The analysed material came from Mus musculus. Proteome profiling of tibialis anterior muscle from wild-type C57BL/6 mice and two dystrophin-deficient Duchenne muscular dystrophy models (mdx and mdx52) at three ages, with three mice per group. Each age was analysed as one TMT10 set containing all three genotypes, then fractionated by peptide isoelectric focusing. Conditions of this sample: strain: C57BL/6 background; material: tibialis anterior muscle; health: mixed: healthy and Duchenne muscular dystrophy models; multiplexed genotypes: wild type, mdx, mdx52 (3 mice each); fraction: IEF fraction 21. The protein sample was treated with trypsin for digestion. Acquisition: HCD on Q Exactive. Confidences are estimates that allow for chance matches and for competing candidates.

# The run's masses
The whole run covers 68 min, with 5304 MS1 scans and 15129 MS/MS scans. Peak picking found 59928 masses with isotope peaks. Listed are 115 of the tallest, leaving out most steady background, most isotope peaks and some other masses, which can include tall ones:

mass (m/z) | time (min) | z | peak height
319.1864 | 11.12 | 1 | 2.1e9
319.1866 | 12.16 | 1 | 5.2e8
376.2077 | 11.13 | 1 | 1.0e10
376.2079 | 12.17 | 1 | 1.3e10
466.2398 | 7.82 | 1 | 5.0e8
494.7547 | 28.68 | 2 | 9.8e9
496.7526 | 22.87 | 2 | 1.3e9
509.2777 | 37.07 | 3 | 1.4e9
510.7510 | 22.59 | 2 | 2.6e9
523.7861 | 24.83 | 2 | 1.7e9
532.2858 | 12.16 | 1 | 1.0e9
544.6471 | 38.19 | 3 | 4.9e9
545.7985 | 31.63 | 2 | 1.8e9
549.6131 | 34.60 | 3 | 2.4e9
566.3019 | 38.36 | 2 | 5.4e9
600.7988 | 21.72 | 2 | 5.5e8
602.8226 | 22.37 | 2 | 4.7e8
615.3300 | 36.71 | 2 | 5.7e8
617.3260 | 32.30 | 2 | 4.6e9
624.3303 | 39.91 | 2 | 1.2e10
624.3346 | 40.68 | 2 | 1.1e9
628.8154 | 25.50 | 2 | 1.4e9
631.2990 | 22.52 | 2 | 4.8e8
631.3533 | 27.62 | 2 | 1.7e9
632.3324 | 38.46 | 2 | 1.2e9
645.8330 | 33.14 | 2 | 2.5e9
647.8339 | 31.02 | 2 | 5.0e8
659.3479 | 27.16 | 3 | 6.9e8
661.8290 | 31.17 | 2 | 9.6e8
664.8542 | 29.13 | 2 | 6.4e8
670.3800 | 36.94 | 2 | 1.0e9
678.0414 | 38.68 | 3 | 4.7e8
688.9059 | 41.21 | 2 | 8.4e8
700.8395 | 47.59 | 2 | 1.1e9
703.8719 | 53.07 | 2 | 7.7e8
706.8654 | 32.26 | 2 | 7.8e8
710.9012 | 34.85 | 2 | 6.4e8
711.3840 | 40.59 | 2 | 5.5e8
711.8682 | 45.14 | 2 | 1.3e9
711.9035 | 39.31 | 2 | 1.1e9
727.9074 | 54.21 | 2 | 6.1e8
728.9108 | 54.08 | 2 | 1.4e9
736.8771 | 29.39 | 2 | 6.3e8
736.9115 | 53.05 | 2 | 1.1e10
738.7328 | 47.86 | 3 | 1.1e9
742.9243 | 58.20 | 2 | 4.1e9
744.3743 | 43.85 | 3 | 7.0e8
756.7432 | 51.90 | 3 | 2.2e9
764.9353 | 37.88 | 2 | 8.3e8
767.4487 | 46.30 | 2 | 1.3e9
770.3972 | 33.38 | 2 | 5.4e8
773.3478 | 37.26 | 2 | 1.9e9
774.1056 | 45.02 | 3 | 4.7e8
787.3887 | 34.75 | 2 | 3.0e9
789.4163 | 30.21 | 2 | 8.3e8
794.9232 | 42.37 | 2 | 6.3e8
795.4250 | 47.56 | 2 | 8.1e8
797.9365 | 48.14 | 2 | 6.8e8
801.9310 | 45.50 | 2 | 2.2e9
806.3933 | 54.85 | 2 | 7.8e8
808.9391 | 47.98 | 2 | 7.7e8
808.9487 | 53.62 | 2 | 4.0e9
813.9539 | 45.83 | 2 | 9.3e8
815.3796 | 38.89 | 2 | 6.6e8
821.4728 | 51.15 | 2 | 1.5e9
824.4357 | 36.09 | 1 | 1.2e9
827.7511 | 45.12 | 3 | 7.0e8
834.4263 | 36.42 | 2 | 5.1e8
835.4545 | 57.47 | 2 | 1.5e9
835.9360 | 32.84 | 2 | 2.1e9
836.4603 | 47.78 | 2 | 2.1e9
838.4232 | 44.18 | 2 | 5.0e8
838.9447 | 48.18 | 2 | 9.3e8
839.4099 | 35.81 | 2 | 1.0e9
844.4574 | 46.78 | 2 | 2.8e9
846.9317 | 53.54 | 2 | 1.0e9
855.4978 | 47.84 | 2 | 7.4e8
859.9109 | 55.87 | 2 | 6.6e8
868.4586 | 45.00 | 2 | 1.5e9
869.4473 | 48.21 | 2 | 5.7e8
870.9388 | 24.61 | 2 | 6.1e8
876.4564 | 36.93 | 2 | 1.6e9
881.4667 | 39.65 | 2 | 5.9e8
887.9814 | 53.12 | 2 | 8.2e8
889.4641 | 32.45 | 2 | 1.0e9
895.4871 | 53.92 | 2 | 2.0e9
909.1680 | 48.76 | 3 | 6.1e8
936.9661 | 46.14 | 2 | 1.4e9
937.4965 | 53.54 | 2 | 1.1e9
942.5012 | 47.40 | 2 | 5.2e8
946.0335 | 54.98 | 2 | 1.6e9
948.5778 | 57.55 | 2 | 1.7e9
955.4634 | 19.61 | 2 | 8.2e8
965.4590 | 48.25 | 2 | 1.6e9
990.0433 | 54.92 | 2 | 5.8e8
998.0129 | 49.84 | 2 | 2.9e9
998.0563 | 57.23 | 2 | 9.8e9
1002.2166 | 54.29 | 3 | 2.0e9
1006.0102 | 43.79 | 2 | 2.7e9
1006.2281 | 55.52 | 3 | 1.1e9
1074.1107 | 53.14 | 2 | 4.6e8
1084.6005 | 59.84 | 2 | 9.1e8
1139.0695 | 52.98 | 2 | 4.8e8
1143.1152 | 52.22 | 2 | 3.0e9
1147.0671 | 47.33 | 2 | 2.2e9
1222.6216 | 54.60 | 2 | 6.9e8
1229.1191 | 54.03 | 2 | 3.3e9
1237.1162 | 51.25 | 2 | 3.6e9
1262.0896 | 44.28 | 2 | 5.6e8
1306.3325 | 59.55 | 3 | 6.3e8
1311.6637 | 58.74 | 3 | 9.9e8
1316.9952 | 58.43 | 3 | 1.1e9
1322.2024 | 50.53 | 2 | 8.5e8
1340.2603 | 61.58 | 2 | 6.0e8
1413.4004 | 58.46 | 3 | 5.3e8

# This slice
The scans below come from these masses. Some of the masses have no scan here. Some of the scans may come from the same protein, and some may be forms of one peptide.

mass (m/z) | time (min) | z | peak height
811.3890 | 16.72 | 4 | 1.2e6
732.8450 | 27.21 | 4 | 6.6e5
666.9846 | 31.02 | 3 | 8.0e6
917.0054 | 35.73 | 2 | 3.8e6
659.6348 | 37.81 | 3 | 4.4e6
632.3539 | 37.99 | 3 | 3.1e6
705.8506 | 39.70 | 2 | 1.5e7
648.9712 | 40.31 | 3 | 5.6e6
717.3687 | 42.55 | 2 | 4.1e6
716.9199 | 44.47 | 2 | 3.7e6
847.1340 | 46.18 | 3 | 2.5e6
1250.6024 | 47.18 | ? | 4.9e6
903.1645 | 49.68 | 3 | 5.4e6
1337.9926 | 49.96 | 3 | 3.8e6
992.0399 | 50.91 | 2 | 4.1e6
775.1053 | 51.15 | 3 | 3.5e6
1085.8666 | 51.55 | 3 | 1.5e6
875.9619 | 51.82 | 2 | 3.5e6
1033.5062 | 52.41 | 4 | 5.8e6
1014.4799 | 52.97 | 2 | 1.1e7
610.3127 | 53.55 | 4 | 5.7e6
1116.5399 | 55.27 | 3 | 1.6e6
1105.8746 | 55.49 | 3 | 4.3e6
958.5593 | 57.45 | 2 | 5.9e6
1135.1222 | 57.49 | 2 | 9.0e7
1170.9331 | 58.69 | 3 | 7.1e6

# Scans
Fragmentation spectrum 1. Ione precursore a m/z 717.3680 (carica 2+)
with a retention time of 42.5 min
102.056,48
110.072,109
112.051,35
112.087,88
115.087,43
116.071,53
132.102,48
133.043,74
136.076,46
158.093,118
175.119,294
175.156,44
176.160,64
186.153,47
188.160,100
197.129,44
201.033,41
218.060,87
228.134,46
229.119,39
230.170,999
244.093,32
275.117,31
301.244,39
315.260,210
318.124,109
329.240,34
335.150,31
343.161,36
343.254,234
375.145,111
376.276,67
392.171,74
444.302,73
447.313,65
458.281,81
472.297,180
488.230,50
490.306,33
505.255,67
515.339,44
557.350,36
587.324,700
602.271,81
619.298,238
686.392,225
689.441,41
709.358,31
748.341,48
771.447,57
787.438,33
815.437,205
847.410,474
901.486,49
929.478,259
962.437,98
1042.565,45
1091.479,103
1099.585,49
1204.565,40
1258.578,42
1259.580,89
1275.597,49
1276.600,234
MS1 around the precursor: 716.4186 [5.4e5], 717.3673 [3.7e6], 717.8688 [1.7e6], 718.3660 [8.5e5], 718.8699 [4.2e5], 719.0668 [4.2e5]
Ion assignments: y1 +R (175.119), y2 +C(cam) (335.150), y3 +G (392.171), y4 +L (505.255), y5 +N (619.298), y6 +E (748.341), y7 +V (847.410), y8 +D (962.437), y9 +E (1091.479), b1 +(tmt)-L (343.254), b2 +E (472.297), b3 +D (587.324), b4 +V (686.392), b5 +E (815.437), b6 +N (929.478), b7 +L (1042.565), b8 +G (1099.585), y1-NH3 (158.093), y2-NH3 (318.124), y3-NH3 (375.145), y4-NH3 (488.230), y5-NH3 (602.271), a1 (315.260), a2 (444.302), a5 (787.438), a6 (901.486), int. GC(cam) (218.060), int. NL (228.134), int. VE (229.119), int. EN (244.093), int. VEN (343.161), Imm-E (102.056), Imm-R-NH3 (112.087), Imm-C(cam) (133.043), whole tag (230.170)
Plausible peptides:
  (tmt)-LEDVENLGC(cam)R (confidence 99%)
Protein: Anaphase-promoting complex subunit 7 (Anapc7, Q9WVM3)

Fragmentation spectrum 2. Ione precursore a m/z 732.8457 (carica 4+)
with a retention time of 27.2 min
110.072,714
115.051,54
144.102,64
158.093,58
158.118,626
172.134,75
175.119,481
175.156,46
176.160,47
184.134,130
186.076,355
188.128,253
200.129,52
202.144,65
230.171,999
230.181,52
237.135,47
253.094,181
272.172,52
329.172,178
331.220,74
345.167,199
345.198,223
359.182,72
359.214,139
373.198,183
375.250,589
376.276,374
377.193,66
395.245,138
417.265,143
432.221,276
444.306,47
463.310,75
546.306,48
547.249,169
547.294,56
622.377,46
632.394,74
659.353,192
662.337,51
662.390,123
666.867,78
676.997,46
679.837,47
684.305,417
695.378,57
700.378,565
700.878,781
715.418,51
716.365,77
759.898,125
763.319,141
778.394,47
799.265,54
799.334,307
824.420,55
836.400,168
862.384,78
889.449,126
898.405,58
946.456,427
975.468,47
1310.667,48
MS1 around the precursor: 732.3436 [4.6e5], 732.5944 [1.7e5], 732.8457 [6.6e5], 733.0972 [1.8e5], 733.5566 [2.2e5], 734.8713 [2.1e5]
Ion assignments: y1 +R (175.119), y3 +QE (432.221), y4 +D (547.249), y5 +H (684.305), y6 +D (799.334), y7 +V (898.405), b1 +(tmt)-D (345.198), b4 +EC(cam)E (763.319), b5 +V (862.384), b6 +L (975.468), b7++ +K(tmt) (666.867), b8++ +G (695.378), b9++ +E (759.898), b10++ +E (824.420), b12++ +ED (946.456), b13+++ +H (676.997), y1-NH3 (158.093), Imm-H (110.072), whole tag (230.171)
Plausible peptides:
  (tmt)-DEC(cam)EVLK(tmt)GEEEDHVDHDQER via the M+2 peak (confidence 99%)
Protein: AP-3 complex subunit delta-1 (Ap3d1, O54774)

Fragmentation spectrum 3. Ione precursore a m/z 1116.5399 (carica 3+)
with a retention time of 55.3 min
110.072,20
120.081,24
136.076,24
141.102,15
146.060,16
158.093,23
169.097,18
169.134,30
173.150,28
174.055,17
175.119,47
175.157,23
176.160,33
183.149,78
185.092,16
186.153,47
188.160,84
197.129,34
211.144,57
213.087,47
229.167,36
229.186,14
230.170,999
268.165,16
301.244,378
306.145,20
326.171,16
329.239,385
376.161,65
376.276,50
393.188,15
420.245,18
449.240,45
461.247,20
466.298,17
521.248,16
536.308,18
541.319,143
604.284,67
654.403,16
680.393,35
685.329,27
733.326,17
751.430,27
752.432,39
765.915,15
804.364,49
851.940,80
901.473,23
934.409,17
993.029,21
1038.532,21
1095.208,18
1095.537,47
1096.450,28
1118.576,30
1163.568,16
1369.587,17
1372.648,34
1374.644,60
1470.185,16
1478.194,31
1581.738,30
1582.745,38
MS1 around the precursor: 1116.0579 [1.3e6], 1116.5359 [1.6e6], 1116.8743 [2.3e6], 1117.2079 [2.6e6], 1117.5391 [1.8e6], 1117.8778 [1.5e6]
Ion assignments: y1 +R (175.119), y2 +W(diox) (393.188), y3 +Q (521.248), b1 +(tmt)-V (329.239), b3 +PD (541.319), b4 +I (654.403), b9++ (765.915), b11++ +GD (851.940), b12++ +V (901.473), y1-NH3 (158.093), y2-NH3 (376.161), y4-CH4SO (604.284), y5-CH4SO (733.326), y6-CH4SO (804.364), y10-CH4SO (1369.587), y12-CH4SO (1581.738), a1 (301.244), precursor-CH4SO+++ (1095.208), int. PDI (326.171), Imm-Y (136.076), whole tag (230.170), precursor-CH4SO+++ 13C (1095.537), y12-CH4SO 13C (1582.745)
Plausible peptides:
  (tmt)-VPDITEC(cam)K(tmt)EGDVLC(cam)IYEAEM(ox)QW(diox)R (confidence 40%)
  something else (confidence 60%)
Protein: NADH dehydrogenase [ubiquinone] 1 beta subcomplex subunit 10 (Ndufb10, Q9DCS9), if the peptide is right

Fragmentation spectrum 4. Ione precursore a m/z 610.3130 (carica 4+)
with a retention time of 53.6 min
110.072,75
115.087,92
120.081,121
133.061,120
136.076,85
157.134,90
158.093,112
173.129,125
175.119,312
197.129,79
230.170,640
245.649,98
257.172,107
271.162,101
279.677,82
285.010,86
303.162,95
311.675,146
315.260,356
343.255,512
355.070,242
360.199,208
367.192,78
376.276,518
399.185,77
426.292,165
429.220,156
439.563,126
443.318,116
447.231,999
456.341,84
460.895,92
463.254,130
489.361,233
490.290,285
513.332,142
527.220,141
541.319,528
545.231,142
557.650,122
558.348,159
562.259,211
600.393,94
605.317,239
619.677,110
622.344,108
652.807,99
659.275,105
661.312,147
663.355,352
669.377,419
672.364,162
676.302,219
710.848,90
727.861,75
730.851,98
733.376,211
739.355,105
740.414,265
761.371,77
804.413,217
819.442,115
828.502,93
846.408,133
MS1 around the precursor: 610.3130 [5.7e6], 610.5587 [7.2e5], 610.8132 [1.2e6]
Ion assignments: none
Plausible peptides: no reliable match

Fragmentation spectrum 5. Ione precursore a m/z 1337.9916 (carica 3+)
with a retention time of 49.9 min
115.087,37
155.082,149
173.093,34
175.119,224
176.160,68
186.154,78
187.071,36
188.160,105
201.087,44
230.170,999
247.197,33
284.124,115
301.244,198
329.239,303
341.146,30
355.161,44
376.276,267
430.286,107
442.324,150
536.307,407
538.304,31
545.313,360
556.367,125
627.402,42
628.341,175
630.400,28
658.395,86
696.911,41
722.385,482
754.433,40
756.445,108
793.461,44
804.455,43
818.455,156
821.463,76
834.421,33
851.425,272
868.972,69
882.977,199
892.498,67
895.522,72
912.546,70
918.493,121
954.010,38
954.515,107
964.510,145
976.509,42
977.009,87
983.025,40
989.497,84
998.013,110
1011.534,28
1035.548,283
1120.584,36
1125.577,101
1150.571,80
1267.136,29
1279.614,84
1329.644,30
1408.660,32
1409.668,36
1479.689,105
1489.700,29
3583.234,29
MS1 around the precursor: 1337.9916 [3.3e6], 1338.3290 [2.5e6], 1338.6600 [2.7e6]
Ion assignments: y1 +K(tmt) (376.276), y2 +C(cam) (536.307), y3 +W (722.385), y4 +E (851.425), y5 +L (964.510), y6 +A (1035.548), y7 +D (1150.571), y8 +E (1279.614), y9 +E (1408.660), y10 +A (1479.689), b1 +(tmt)-V (329.239), b2 +L (442.324), b3 +N (556.367), b4 +A (627.402), b5 +E (756.445), b6 +R (912.546), b12++ (696.911), b15++ +GGE (818.455), b16++ +E (882.977), b17++ +A (918.493), b18++ +A (954.010), b6-NH3 (895.522), a1 (301.244), int. GP (155.082), int. AE-CO (173.093), int. GE (187.071), int. AE (201.087), int. PGE (284.124), int. GPGE (341.146), int. PGEA (355.161), whole tag (230.170), b18++ 13C (954.515), y9 13C (1409.668)
Plausible peptides:
  (tmt)-VLNAERPLAGAAGGEEAAGGGGGGPGEAEEDALEWC(cam)K(tmt) via the M+1 peak (confidence 99%)
Protein: E3 ubiquitin-protein ligase UBR3 (Ubr3, Q5U430)

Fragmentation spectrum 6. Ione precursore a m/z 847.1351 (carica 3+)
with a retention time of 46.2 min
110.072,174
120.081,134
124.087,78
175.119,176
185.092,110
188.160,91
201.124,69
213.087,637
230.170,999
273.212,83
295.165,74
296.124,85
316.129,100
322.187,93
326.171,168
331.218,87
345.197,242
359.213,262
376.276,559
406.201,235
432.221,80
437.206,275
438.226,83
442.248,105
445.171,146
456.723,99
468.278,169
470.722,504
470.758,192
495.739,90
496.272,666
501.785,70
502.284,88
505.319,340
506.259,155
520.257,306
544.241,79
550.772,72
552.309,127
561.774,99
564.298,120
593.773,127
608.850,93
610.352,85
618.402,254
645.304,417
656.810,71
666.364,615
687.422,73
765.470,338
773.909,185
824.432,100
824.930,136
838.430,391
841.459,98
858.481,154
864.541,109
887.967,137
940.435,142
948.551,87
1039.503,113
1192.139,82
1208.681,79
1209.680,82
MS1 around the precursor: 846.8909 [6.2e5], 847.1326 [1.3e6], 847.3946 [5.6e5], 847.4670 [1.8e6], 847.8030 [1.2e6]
Ion assignments: y1 +K(tmt) (376.276), y2 +E (505.319), y3 +L (618.402), y4 +F (765.470), y5 +V (864.541), y8 +TNE (1208.681), b1 +(tmt)-D (345.197), b4 +NAD (645.304), b5++ +K(tmt) (501.785), b6++ +T (552.309), b7++ +L (608.850), b8++ +D (666.364), b10++ +TN (773.909), b11++ +E (838.430), b12++ +V (887.967), a3 (502.284), precursor-NH3+++ (841.459), int. DK(tmt)TL (687.422), Imm-F (120.081), whole tag (230.170), y8 13C (1209.680)
Plausible peptides:
  (tmt)-DNADK(tmt)TLDTNEVFLEK(tmt) (confidence 99%)
Protein: Myomegalin (Pde4dip, Q80YT7)

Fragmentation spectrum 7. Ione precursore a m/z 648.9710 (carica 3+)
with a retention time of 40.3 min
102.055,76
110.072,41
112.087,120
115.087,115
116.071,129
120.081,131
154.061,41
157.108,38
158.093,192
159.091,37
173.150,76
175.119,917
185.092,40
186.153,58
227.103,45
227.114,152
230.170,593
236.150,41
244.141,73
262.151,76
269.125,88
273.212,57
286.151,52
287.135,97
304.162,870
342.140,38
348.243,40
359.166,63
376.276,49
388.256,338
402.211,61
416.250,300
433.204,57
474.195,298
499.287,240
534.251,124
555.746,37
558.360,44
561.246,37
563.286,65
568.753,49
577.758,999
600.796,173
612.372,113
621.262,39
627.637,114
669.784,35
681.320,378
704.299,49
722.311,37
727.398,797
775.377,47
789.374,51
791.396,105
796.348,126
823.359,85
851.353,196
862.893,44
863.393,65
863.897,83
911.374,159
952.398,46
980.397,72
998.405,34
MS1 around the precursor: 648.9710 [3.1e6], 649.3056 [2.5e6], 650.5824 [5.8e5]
Ion assignments: y1 +R (175.119), y2 +E (304.162), y3 +E (433.204), y4 +T (534.251), y5 +F (681.320), y6 +D (796.348), y7 +D (911.374), y9++ +SR (577.758), b1 +(tmt)-W (416.250), b2 +M(ox) (563.286), b4 +ID (791.396), y1-H2O (157.108), y1-NH3 (158.093), y2-H2O (286.151), y2-NH3 (287.135), y9-H2O++ (568.753), b2-CH4SO (499.287), b3-CH4SO (612.372), b4-CH4SO (727.398), a1 (388.256), precursor-CH4SO+++ (627.637), int. SR (244.141), int. DSR (359.166), int. DSRD (474.195), Imm-E (102.055), Imm-R-NH3 (112.087), Imm-F (120.081), Imm-W (159.091), whole tag (230.170)
Plausible peptides:
  (tmt)-WM(ox)IDSRDDFTEER (confidence 99%)
Protein: Succinate dehydrogenase [ubiquinone] iron-sulfur subunit, mitochondrial (Sdhb, Q9CQA3)

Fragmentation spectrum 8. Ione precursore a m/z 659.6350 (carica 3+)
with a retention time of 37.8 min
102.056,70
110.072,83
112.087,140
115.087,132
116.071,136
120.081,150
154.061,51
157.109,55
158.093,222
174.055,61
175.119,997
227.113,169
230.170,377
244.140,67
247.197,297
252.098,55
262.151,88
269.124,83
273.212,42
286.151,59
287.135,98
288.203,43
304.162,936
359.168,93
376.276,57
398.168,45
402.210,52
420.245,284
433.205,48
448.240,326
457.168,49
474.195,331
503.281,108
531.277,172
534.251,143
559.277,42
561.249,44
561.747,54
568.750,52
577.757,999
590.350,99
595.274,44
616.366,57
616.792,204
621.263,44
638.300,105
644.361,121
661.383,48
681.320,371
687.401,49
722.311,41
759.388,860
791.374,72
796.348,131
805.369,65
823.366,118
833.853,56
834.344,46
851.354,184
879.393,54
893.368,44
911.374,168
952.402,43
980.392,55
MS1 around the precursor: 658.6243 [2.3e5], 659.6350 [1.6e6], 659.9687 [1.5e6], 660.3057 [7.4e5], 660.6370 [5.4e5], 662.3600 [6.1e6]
Against scan 7, this peptide measures about 31.99 Da heavier. Recurring here: scan 7's y1, y2, y3, y4, y5, y6, y7 and y9++. Shifted by that mass: scan 7's b1 to 448.240, b2 to 595.274.
Ion assignments: y1 +R (175.119), y2 +E (304.162), y3 +E (433.205), y4 +T (534.251), y5 +F (681.320), y6 +D (796.348), y7 +D (911.374), y9++ +SR (577.757), b1 +(tmt)-W(diox) (448.240), b2 +M(ox) (595.274), y1-H2O (157.109), y1-NH3 (158.093), y2-H2O (286.151), y2-NH3 (287.135), y7-H2O (893.368), y9-H2O++ (568.750), b2-CH4SO (531.277), b3-CH4SO (644.361), b4-CH4SO (759.388), b4-H2O (805.369), a1 (420.245), precursor-CH4SO+++ (638.300), int. SR (244.140), int. DSR (359.168), int. DSRD (474.195), Imm-E (102.056), Imm-R-NH3 (112.087), Imm-F (120.081), whole tag (230.170)
Plausible peptides:
  (tmt)-W(diox)M(ox)IDSRDDFTEER (confidence 90%)
Protein: Succinate dehydrogenase [ubiquinone] iron-sulfur subunit, mitochondrial (Sdhb, Q9CQA3)

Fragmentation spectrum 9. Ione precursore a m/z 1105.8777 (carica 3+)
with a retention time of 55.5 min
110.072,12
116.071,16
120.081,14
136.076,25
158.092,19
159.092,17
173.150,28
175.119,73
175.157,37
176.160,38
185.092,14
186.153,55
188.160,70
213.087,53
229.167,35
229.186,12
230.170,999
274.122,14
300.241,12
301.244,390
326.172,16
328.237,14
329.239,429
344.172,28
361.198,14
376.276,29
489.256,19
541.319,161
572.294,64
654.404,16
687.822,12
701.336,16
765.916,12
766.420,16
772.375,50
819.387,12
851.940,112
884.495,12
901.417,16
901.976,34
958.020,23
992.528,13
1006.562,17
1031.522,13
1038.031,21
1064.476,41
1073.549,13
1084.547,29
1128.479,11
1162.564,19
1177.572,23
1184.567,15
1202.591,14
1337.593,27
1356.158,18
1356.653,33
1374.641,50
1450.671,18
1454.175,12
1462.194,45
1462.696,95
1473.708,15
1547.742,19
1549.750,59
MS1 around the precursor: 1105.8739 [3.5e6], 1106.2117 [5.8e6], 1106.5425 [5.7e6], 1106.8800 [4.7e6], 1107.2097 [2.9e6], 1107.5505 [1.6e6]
Ion assignments: y1 +R (175.119), y2 +W (361.198), y3 +Q (489.256), y8 (1128.479), b1 +(tmt)-V (329.239), b3 +PD (541.319), b4 +I (654.404), b6 +TE (884.495), b9++ +C(cam)K(tmt)E (765.916), b11++ +GD (851.940), b13++ +VL (958.020), b14++ +C(cam) (1038.031), y1-NH3 (158.092), y2-NH3 (344.172), y4-CH4SO (572.294), y5-CH4SO (701.336), y6-CH4SO (772.375), y7-CH4SO (901.417), y8-CH4SO (1064.476), y9-CH4SO (1177.572), y10-CH4SO (1337.593), y11-CH4SO (1450.671), y12-CH4SO (1549.750), a1 (301.244), precursor-CH4SO+++ (1084.547), int. PDI (326.172), Imm-Y (136.076), Imm-W (159.092), whole tag (230.170), b9++ 13C (766.420)
Plausible peptides:
  (tmt)-VPDITEC(cam)K(tmt)EGDVLC(cam)IYEAEM(ox)QWR (confidence 99%)
Protein: NADH dehydrogenase [ubiquinone] 1 beta subcomplex subunit 10 (Ndufb10, Q9DCS9)

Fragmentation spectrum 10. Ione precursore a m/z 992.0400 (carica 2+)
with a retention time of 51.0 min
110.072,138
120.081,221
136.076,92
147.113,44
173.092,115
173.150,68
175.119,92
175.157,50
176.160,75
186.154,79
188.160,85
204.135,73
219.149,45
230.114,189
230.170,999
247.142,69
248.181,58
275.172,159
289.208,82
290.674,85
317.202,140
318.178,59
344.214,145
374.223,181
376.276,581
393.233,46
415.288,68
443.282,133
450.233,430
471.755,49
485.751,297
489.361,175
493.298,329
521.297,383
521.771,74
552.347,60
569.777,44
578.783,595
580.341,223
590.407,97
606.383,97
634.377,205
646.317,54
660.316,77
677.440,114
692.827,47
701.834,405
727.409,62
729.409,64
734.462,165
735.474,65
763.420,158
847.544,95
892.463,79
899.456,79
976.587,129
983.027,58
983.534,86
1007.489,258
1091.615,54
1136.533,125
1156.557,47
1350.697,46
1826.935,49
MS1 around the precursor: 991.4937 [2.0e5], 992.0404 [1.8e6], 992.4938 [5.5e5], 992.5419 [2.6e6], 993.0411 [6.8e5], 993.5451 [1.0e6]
Ion assignments: y1 +K(tmt) (376.276), y2 +L (489.361), y3 +T (590.407), y4 +S (677.440), y5 +G (734.462), y6 +L (847.544), y7 +E (976.587), y8 +D (1091.615), b1 +(tmt)-S (317.202), b2 +G (374.223), b3 +F (521.297), b4 +I (634.377), b5 +E (763.420), b6 +E (892.463), b7 +D (1007.489), b8 +E (1136.533), a1 (289.208), a3 (493.298), a4 (606.383), precursor-H2O++ (983.027), precursor-NH3++ (983.534), Imm-F (120.081), whole tag (230.170)
Plausible peptides:
  (tmt)-SGFIEEDELGSTLK(tmt) (confidence 75%)
  something else (confidence 25%)

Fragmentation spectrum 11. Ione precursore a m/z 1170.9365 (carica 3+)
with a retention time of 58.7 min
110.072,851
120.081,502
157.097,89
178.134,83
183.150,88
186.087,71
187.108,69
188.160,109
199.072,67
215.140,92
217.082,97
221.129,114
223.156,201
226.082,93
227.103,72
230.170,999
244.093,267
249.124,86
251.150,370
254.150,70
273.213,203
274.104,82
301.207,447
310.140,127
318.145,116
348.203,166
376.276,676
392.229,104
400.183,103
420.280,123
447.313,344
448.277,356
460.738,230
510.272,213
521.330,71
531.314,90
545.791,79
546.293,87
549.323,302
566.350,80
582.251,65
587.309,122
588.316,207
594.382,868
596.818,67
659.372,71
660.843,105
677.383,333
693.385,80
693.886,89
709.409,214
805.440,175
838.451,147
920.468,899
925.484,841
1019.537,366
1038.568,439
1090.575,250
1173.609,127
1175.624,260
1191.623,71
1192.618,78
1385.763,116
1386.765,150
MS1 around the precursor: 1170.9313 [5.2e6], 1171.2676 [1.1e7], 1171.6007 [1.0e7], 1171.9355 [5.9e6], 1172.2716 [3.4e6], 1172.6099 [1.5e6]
Ion assignments: y1 +K(tmt) (376.276), y2 +A (447.313), y3 +F (594.382), y4 +D (709.409), y5 +E (838.451), y6 +S (925.484), y7 +L (1038.568), y8 +H (1175.624), y8++ (588.316), y10 +PL (1385.763), y10++ (693.385), b1 +(tmt)-A (301.207), b2 +F (448.277), b3 +T (549.323), b4 +Q (677.383), b5 +Q (805.440), b6 +D (920.468), b7 +V (1019.537), b8 +A (1090.575), b9 +T (1191.623), b3-H2O (531.314), b4-H2O (659.372), b9-H2O (1173.609), a1 (273.213), a2 (420.280), a3 (521.330), int. AN (186.087), int. SE-H2O (199.072), int. LT (215.140), int. SE (217.082), int. FT-CO (221.129), int. LH-CO (223.156), int. QD (244.093), int. FT (249.124), int. LH (251.150), int. TGD (274.104), int. PLH (348.203), Imm-H (110.072), Imm-F (120.081), whole tag (230.170), y10++ 13C (693.886), b9 13C (1192.618), y10 13C (1386.765)
Plausible peptides:
  (tmt)-AFTQQDVATFSELTGDANPLHLSEDFAK(tmt) (confidence 99%)
Protein: Hydroxyacyl-thioester dehydratase type 2 (Rpp14, J3QMX0)

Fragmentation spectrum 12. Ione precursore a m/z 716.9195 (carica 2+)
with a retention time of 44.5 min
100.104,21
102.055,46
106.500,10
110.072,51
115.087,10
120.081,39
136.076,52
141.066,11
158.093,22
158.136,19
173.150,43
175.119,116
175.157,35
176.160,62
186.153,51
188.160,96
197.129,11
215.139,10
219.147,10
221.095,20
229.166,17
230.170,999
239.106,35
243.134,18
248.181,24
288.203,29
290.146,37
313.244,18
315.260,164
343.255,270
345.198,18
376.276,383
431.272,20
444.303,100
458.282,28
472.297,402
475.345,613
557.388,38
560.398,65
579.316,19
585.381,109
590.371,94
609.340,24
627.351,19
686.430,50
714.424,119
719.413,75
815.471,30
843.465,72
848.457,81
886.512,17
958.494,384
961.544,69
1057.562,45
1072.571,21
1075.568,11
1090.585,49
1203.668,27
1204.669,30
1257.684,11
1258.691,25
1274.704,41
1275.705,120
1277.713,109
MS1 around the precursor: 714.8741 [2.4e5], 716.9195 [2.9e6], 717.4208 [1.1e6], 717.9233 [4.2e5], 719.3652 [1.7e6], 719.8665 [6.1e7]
Ion assignments: y1 +K(tmt) (376.276), y2 +V (475.345), y3 +D (590.371), y4 +E (719.413), y5 +E (848.457), y6 +L (961.544), y7 +E (1090.585), b1 +(tmt)-L (343.255), b2 +E (472.297), b3 +L (585.381), b4 +E (714.424), b5 +E (843.465), b6 +D (958.494), b7 +V (1057.562), y7-H2O (1072.571), a1 (315.260), a2 (444.303), a3 (557.388), a4 (686.430), a5 (815.471), int. EL-CO (215.139), int. EL (243.134), Imm-E (102.055), whole tag (230.170)
Plausible peptides:
  (tmt)-LELEEDVK(tmt) (confidence 99%)
Protein: Integral membrane protein 2C (Itm2c, Q91VK4)

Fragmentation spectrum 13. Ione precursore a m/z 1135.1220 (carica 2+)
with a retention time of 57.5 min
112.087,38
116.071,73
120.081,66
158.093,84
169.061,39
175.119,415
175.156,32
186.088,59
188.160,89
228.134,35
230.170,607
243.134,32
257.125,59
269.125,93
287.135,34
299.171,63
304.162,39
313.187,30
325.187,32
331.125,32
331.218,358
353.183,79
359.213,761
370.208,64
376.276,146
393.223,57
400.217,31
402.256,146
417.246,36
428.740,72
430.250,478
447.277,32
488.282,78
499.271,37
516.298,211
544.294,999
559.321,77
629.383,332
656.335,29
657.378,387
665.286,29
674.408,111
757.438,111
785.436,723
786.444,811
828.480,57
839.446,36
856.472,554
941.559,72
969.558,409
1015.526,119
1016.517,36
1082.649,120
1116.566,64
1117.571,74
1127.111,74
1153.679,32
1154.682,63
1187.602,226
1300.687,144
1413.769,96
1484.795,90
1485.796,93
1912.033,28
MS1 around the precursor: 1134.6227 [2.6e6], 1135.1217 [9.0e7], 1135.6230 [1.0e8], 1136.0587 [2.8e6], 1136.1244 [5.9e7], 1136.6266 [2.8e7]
Ion assignments: y1 +R (175.119), y2 +E (304.162), y3 +I (417.246), y4 +A (488.282), y5 +A (559.321), y7 +IN (786.444), y10 +GGD (1015.526), y11 +T (1116.566), y12 +A (1187.602), y13 +I (1300.687), y14 +L (1413.769), y15 +A (1484.795), b1 +(tmt)-E (359.213), b2 +A (430.250), b3 +N (544.294), b4 +L (657.378), b5 +Q (785.436), b6 +A (856.472), b7 +L (969.558), b8 +I (1082.649), b9 +A (1153.679), y1-NH3 (158.093), y2-NH3 (287.135), y3-NH3 (400.217), y6-NH3 (656.335), b6-NH3 (839.446), a1 (331.218), a2 (402.256), a3 (516.298), a4 (629.383), a5 (757.438), a6 (828.480), a7 (941.559), int. AN (186.088), int. NL (228.134), int. IE (243.134), int. NAA (257.125), int. ANL (299.171), int. LQA (313.187), int. TGGD (331.125), int. INAA (370.208), Imm-R-NH3 (112.087), whole tag (230.170), y11 13C (1117.571), y15 13C (1485.796)
Plausible peptides:
  (tmt)-EANLQALIATGGDINAAIER (confidence 99%)
Protein: Ubiquilin-4 (Ubqln4, Q99NB8) (or a close relative)

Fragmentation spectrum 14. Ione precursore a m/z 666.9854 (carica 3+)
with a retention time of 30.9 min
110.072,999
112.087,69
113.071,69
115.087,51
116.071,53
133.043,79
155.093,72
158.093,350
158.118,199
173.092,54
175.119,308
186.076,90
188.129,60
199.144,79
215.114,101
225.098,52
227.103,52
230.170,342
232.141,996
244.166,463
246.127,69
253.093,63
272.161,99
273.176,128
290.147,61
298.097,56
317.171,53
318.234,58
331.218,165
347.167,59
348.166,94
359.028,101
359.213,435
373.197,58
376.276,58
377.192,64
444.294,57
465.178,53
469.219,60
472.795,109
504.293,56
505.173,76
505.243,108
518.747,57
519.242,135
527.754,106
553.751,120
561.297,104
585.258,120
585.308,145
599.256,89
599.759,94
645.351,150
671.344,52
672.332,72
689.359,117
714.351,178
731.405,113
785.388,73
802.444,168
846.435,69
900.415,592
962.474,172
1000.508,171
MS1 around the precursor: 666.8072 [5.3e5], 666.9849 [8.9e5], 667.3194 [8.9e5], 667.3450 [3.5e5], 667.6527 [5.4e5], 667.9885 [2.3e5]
Ion assignments: y1 +R (175.119), y2 +G (232.141), y3 +D (347.167), y5 +TL (561.297), y6 +Q (689.359), y7 +I (802.444), y8 +C(cam) (962.474), b1 +(tmt)-E (359.213), b3 +PE (585.308), b4 +E (714.351), b5 +A (785.388), b6 +D (900.415), b7++ +H (519.242), b8++ +C(cam) (599.256), y1-NH3 (158.093), y2-NH3 (215.114), y6-H2O (671.344), y6-NH3 (672.332), a1 (331.218), int. DH-CO (225.098), int. PE (227.103), int. DH (253.093), int. HC(cam) (298.097), Imm-H (110.072), Imm-R-NH3 (112.087), Imm-C(cam) (133.043), whole tag (230.170), b8++ 13C (599.759)
Plausible peptides:
  (tmt)-EPEEADHC(cam)IQTLDGR (confidence 99%)
Protein: 17S U2 SnRNP complex component HTATSF1 (Htatsf1, Q8BGC0)

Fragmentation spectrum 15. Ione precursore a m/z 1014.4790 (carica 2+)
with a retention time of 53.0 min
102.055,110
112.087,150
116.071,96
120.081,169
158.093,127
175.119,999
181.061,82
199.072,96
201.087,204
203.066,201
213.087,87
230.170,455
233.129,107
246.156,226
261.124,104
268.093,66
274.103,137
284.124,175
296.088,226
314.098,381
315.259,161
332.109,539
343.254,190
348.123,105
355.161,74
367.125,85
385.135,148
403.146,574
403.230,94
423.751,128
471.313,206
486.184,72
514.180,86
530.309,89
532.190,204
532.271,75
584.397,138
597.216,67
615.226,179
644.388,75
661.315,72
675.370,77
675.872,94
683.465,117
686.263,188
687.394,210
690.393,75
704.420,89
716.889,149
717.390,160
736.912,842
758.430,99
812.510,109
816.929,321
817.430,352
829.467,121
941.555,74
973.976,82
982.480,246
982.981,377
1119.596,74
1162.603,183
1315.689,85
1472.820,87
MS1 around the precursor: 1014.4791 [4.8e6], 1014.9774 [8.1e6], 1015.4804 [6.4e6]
Ion assignments: y1 +R (175.119), y6 (690.393), y1-NH3 (158.093), y4-H2O (530.309), y10-NH3 (1119.596), b2-H2O (213.087), a1 (102.055), Imm-R-NH3 (112.087), Imm-F (120.081)
Plausible peptides:
  (ac)-STGSDAEMAIFGEAAPYLR (confidence 30%)
  something else (confidence 70%)
Protein: Myosin, heavy polypeptide 8, skeletal muscle, perinatal (Myh8, B2RWW8), if the peptide is right

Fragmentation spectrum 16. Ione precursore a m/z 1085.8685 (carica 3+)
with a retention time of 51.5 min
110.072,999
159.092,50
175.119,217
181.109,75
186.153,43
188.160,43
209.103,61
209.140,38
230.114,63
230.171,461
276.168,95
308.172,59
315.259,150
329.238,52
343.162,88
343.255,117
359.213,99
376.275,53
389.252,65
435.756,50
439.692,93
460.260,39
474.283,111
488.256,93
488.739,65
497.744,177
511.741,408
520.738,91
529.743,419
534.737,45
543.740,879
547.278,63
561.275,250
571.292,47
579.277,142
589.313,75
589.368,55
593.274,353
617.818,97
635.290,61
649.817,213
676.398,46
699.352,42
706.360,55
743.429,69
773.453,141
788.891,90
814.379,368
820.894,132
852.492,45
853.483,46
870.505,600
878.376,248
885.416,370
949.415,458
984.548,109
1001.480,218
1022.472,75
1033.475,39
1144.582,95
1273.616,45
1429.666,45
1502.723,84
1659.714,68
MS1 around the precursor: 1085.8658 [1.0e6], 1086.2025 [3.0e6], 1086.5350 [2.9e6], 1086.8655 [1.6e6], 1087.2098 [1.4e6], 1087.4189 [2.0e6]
Ion assignments: y1 +R (175.119), y2 +T (276.168), y3 +I (389.252), y5 +SL (589.368), y6 +S (676.398), y7 +P (773.453), y8 +P (870.505), y8++ (435.756), y9 +N (984.548), y10 +C(cam) (1144.582), y11 +E (1273.616), y13 +TQ (1502.723), b1 +(tmt)-E (359.213), b2 +E (488.256), b3 +M(ox) (635.290), b5 +QD (878.376), b6 +A (949.415), b7++ +H (543.740), b8++ +V (593.274), b9++ +I (649.817), b10++ +L (706.360), b12++ +ND (820.894), y8-H2O (852.492), y8-NH3 (853.483), b3-CH4SO (571.292), b4-CH4SO (699.352), b5-CH4SO (814.379), b6-CH4SO (885.416), b7-CH4SO (1022.472), b7-H2O++ (534.737), a2 (460.260), int. AH-CO (181.109), int. AH (209.103), int. TQ (230.114), int. AHV (308.172), int. LND (343.162), Imm-H (110.072), whole tag (230.171)
Plausible peptides:
  (tmt)-EEM(ox)QDAHVILNDITQEC(cam)NPPSSLITR (confidence 99%)
Protein: Integrin-linked kinase-associated serine/threonine phosphatase 2C (Ilkap, Q8R0F6)

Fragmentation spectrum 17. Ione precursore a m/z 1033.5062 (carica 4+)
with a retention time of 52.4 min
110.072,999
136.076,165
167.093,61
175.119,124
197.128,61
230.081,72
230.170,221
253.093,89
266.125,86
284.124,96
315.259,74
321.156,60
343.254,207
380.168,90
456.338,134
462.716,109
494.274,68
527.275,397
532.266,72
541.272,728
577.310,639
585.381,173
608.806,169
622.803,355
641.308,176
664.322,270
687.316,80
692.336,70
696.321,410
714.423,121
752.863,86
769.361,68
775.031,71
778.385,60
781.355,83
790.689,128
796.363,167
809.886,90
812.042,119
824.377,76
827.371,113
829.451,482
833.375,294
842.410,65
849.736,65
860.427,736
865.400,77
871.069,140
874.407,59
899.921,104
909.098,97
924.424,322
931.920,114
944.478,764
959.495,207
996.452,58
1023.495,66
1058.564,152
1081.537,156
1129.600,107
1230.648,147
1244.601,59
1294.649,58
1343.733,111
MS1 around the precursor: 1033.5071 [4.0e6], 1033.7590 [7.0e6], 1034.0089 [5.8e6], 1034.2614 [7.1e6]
Ion assignments: y1 +R (175.119), y4 +GVY (494.274), y5 +M(ox) (641.308), y5++ (321.156), y7 +AD (827.371), y8 +P (924.424), y8++ (462.716), y9 +V (1023.495), y12 +TAV (1294.649), b1 +(tmt)-L (343.254), b2 +L (456.338), b3 +E (585.381), b4 +E (714.423), b5 +D (829.451), b6 +D (944.478), b7 +H (1081.537), b7++ (541.272), b8 +Y (1244.601), b8++ (622.803), b9++ +M(ox) (696.321), b10++ +I (752.863), b11++ +N (809.886), b12++ +E (874.407), b13++ +D (931.920), b18+++ (790.689), b19+++ +Q (833.375), b20+++ +L (871.069), y5-CH4SO (577.310), y6-CH4SO (692.336), y8-CH4SO (860.427), y9-CH4SO (959.495), y10-CH4SO (1058.564), y11-CH4SO (1129.600), y12-CH4SO (1230.648), y13-CH4SO (1343.733), b7-H2O++ (532.266), b9-H2O++ (687.316), b12-H2O++ (865.400), a1 (315.259), int. VP (197.128), int. DH (253.093), int. HQ (266.125), int. PAD (284.124), int. QGGH (380.168), Imm-H (110.072), Imm-Y (136.076), whole tag (230.170)
Plausible peptides:
  (tmt)-LLEEDDHYM(ox)INEDQQGGHQLIITAVVPADM(ox)GVYR (confidence 99%)
Protein: Obscurin (Obscn, A2AAJ9)

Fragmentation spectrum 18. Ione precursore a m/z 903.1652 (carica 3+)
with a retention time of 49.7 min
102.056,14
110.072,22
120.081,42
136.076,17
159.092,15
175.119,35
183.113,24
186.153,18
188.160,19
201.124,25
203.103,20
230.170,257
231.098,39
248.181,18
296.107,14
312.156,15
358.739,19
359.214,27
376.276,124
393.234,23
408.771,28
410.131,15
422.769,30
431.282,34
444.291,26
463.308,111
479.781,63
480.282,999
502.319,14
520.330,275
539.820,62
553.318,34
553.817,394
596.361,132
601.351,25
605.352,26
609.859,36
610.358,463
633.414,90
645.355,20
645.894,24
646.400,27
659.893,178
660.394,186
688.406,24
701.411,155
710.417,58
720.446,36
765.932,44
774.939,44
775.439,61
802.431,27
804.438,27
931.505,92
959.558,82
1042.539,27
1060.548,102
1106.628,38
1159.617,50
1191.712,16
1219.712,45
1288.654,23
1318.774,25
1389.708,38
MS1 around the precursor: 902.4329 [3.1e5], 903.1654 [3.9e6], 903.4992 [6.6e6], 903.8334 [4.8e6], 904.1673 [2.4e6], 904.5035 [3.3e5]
Ion assignments: y1 +K(tmt) (376.276), y2 +S (463.308), y3 +G (520.330), y4 +L (633.414), y5 +S (720.446), y8 +N(-nh3)GG (931.505), y9 +E (1060.548), y10 +V (1159.617), y11 +E (1288.654), y12 +T (1389.708), b1 +(tmt)-E (359.214), b2++ +K(tmt) (358.739), b4++ +GA (422.769), b5 +D (959.558), b5++ (480.282), b6 +F (1106.628), b6++ (553.817), b7 +L (1219.712), b7++ (610.358), b8 +V (1318.774), b8++ (659.893), b9++ +T (710.417), b10++ +E (774.939), y3-H2O (502.319), y9-H2O (1042.539), b7-H2O++ (601.351), b9-H2O++ (701.411), b10-H2O++ (765.932), a7 (1191.712), int. VT-H2O (183.113), int. VT (201.124), int. TE-CO (203.103), int. TE (231.098), Imm-E (102.056), Imm-F (120.081), whole tag (230.170), b8++ 13C (660.394), b10++ 13C (775.439)
Plausible peptides:
  (tmt)-EK(tmt)GADFLVTEVEN(-nh3)GGSLGSK(tmt) (confidence 70%)
  something else (confidence 30%)
Protein: Pyruvate kinase PKM (Pkm, P52480), if the peptide is right

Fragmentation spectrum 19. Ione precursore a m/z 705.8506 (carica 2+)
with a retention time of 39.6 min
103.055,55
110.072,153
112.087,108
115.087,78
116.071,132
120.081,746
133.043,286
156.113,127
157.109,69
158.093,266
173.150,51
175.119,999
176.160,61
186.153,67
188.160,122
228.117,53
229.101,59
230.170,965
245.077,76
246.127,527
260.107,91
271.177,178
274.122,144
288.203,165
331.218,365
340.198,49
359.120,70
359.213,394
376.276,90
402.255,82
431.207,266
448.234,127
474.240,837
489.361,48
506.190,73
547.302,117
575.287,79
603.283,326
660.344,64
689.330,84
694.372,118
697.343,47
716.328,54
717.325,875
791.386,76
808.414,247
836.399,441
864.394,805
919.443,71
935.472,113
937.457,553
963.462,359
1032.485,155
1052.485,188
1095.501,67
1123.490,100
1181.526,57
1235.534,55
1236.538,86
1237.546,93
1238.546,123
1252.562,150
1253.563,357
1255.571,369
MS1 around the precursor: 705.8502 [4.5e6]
Ion assignments: y1 +R (175.119), y2 +I (288.203), y3 +C(cam) (448.234), y4 +V (547.302), y5 +F (694.372), y6 +N (808.414), y7 +E (937.457), y8 +D (1052.485), b1 +(tmt)-E (359.213), b2 +D (474.240), b3 +E (603.283), b4 +N (717.325), b5 +F (864.394), b6 +V (963.462), b7 +C(cam) (1123.490), y1-H2O (157.109), y1-NH3 (158.093), y2-NH3 (271.177), y3-NH3 (431.207), y6-NH3 (791.386), y7-H2O (919.443), a1 (331.218), a3 (575.287), a4 (689.330), a5 (836.399), a6 (935.472), a7 (1095.501), int. DE (245.077), int. C(cam)I-CO (246.127), int. VC(cam) (260.107), int. C(cam)I (274.122), int. DEN (359.120), int. DENF (506.190), Imm-R-NH3 (112.087), Imm-F (120.081), Imm-C(cam) (133.043), whole tag (230.170)
Plausible peptides:
  (tmt)-EDENFVC(cam)IR (confidence 99%)
Protein: Obscurin (Obscn, A2AAJ9)

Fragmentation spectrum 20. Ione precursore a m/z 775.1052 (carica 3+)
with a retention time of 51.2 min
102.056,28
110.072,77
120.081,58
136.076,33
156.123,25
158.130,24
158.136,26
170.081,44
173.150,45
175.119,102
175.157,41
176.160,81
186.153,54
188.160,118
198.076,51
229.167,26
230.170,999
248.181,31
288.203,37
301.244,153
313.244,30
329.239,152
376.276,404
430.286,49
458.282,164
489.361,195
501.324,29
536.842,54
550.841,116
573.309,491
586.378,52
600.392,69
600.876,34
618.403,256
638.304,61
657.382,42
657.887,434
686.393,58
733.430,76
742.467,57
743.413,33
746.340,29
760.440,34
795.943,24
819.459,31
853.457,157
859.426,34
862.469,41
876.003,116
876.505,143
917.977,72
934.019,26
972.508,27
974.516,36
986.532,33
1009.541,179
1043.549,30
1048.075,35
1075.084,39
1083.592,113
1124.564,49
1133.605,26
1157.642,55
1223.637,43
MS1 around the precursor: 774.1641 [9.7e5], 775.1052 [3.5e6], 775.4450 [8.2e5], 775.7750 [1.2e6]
Ion assignments: y1 +K(tmt) (376.276), y2 +I (489.361), y3 +E (618.403), y4 +D (733.430), y5 +E (862.469), y6 +F (1009.541), y7 +D (1124.564), y8 +V (1223.637), y10++ +GK(tmt) (819.459), y11++ +L (876.003), b1 +(tmt)-V (329.239), b2 +E (458.282), b3 +D (573.309), b4 +L (686.393), b5 +G (743.413), b6++ +K(tmt) (550.841), b8++ +VD (657.887), b10++ +FE (795.943), b11++ +D (853.457), b12++ +E (917.977), b13++ +I (974.516), y3-H2O (600.392), a1 (301.244), a2 (430.286), Imm-E (102.056), Imm-F (120.081), whole tag (230.170), y11++ 13C (876.505)
Plausible peptides:
  (tmt)-VEDLGK(tmt)VDFEDEIK(tmt) (confidence 99%)
Protein: WD repeat-containing protein 48 (Wdr48, Q8BH57)

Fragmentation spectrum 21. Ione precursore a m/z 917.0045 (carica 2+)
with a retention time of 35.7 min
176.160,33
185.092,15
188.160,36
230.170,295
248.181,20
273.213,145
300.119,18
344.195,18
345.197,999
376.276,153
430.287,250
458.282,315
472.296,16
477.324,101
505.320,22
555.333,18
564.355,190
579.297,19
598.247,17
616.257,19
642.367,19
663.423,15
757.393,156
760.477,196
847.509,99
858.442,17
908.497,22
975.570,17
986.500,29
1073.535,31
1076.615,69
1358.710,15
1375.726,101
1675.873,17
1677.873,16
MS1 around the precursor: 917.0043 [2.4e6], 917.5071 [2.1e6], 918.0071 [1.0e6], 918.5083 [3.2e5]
Ion assignments: y1 +K(tmt) (376.276), y2 +T (477.324), y3 +S (564.355), y4 +V (663.423), y5 +P (760.477), y6 +S (847.509), y7 +Q (975.570), y8 +T (1076.615), y11 +PSD (1375.726), b1 +(tmt)-D (345.197), b2 +I (458.282), b3 +P (555.333), b4 +S (642.367), b5 +D (757.393), b6 +T (858.442), b7 +Q (986.500), b8 +S (1073.535), y11-NH3 (1358.710), a2 (430.287), precursor-NH3++ (908.497), int. PS (185.092), int. PSD (300.119), int. PSDTQS (616.257), whole tag (230.170)
Plausible peptides:
  (tmt)-DIPSDTQSPVSTK(tmt) (confidence 99%)
Protein: Myb-binding protein 1A (Mybbp1a, Q7TPV4)

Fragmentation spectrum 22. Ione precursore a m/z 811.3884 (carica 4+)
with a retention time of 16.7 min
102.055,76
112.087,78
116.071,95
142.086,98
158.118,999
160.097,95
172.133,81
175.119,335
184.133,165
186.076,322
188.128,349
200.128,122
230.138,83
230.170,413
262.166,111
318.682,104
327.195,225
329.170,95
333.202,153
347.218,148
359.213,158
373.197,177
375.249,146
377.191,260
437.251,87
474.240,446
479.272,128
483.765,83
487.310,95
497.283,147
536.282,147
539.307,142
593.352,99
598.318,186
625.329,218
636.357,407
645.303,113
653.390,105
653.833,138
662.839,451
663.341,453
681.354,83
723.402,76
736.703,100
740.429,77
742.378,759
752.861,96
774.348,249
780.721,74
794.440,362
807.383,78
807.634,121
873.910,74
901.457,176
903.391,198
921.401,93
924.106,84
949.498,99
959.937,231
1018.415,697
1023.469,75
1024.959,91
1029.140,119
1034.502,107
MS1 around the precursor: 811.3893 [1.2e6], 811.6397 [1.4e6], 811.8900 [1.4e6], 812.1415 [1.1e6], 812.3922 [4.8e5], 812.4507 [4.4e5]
Ion assignments: y1 +R (175.119), y5 (653.390), y5++ (327.195), y8++ +GQQ (483.765), y10++ +TQ (598.318), y11++ +E (662.839), y17+++ (742.378), y18+++ +D (780.721), b1 +(tmt)-E (359.213), b2 +D (474.240), b4 +GN (645.303), b5 +E (774.348), b6 +E (903.391), b7 +D (1018.415), b9++ +K(tmt)E (752.861), b11++ +NQ (873.910), b13++ +GD (959.937), b23+++ (1023.469), y4-NH3 (539.307), y5-NH3 (636.357), y5-NH3++ (318.682), y8-NH3 (949.498), y11-H2O++ (653.833), int. PPQR (479.272), int. K(tmt)E (487.310), Imm-E (102.055), Imm-R-NH3 (112.087), whole tag (230.170), y11++ 13C (663.341)
Plausible peptides:
  (tmt)-EDGNEEDK(tmt)ENQGDETQGQQPPQRR (confidence 99%)
Protein: Y-box-binding protein 1 (Ybx1, P62960)

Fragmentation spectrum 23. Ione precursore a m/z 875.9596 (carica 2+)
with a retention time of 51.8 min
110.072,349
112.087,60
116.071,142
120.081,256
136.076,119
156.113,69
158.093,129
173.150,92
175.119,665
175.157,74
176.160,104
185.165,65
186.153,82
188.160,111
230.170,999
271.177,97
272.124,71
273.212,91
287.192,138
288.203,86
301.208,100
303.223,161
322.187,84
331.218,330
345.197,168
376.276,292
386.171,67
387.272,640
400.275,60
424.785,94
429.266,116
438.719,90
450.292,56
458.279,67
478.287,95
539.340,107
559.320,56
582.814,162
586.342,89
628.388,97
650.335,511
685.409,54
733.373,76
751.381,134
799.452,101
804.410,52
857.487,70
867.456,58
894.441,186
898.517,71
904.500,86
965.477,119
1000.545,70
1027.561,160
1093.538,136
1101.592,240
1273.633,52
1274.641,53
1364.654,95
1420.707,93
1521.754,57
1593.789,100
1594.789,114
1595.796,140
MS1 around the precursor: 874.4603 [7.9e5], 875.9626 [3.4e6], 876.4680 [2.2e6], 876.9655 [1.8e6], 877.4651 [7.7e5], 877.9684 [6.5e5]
Ion assignments: y1 +R (175.119), y2 +L (288.203), y3 +V (387.272), y5 +GD (559.320), y8 +AQV (857.487), y9 +E(me) (1000.545), y10 +T (1101.592), y12 +GD (1273.633), y13 +F (1420.707), b1 +(tmt)-T (331.218), b2 +F (478.287), b4 +GD (650.335), b5 +T (751.381), b6 +E(me) (894.441), b7 +A (965.477), b8 +Q (1093.538), b11 +VGD (1364.654), y1-NH3 (158.093), y2-NH3 (271.177), b5-H2O (733.373), a1 (303.223), a2 (450.292), precursor-NH3++ (867.456), int. VGD (272.124), Imm-R-NH3 (112.087), Imm-F (120.081), whole tag (230.170), y12 13C (1274.641)
Plausible peptides:
  (tmt)-TFGDTE(me)AQVGDVLR (confidence 90%)
Protein: Obscurin (Obscn, A2AAJ9)

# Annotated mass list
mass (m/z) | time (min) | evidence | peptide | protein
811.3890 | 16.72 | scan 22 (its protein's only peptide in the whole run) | (tmt)-EDGNEEDK(tmt)ENQGDETQGQQPPQRR | Ybx1 (rests on one peptide)
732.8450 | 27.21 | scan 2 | (tmt)-DEC(cam)EVLK(tmt)GEEEDHVDHDQER via the M+2 peak | Ap3d1
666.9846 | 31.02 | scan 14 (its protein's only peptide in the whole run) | (tmt)-EPEEADHC(cam)IQTLDGR | Htatsf1 (rests on one peptide)
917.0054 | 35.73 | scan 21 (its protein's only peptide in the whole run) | (tmt)-DIPSDTQSPVSTK(tmt) | Mybbp1a (rests on one peptide)
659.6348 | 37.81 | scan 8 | (tmt)-W(diox)M(ox)IDSRDDFTEER | Sdhb
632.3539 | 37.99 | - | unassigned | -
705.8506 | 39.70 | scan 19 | (tmt)-EDENFVC(cam)IR | Obscn
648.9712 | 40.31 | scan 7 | (tmt)-WM(ox)IDSRDDFTEER | Sdhb
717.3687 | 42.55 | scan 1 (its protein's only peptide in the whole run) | (tmt)-LEDVENLGC(cam)R | Anapc7 (rests on one peptide)
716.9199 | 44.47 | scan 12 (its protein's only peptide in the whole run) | (tmt)-LELEEDVK(tmt) | Itm2c (rests on one peptide)
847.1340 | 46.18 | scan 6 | (tmt)-DNADK(tmt)TLDTNEVFLEK(tmt) | Pde4dip
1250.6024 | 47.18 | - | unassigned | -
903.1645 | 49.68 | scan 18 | (tmt)-EK(tmt)GADFLVTEVEN(-nh3)GGSLGSK(tmt) (uncertain) | Pkm, if the peptide is right
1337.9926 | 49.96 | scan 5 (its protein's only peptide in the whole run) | (tmt)-VLNAERPLAGAAGGEEAAGGGGGGPGEAEEDALEWC(cam)K(tmt) via the M+1 peak | Ubr3 (rests on one peptide)
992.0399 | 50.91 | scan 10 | (tmt)-SGFIEEDELGSTLK(tmt) (uncertain) | -
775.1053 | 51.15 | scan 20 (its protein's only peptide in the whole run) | (tmt)-VEDLGK(tmt)VDFEDEIK(tmt) | Wdr48 (rests on one peptide)
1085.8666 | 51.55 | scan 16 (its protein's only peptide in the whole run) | (tmt)-EEM(ox)QDAHVILNDITQEC(cam)NPPSSLITR | Ilkap (rests on one peptide)
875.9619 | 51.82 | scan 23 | (tmt)-TFGDTE(me)AQVGDVLR | Obscn
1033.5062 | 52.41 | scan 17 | (tmt)-LLEEDDHYM(ox)INEDQQGGHQLIITAVVPADM(ox)GVYR | Obscn
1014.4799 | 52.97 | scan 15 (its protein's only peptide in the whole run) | (ac)-STGSDAEMAIFGEAAPYLR (only a guess) | Myh8, if the peptide is right (rests on one peptide)
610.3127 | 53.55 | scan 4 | unassigned | -
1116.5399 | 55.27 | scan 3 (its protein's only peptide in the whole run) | (tmt)-VPDITEC(cam)K(tmt)EGDVLC(cam)IYEAEM(ox)QW(diox)R (only a guess) | Ndufb10, if the peptide is right (rests on one peptide)
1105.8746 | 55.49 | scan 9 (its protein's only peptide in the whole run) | (tmt)-VPDITEC(cam)K(tmt)EGDVLC(cam)IYEAEM(ox)QWR | Ndufb10 (rests on one peptide)
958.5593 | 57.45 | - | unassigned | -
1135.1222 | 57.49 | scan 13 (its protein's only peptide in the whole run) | (tmt)-EANLQALIATGGDINAAIER | Ubqln4 (or a close relative) (rests on one peptide)
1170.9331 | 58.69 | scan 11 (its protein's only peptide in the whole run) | (tmt)-AFTQQDVATFSELTGDANPLHLSEDFAK(tmt) | Rpp14 (rests on one peptide)

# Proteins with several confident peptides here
- Scans 17, 19 and 23: 3 peptides of Obscurin (Obscn, A2AAJ9). These scans cover residues 5852-5865, 6002-6010 and 6116-6149 of its 8886 residues.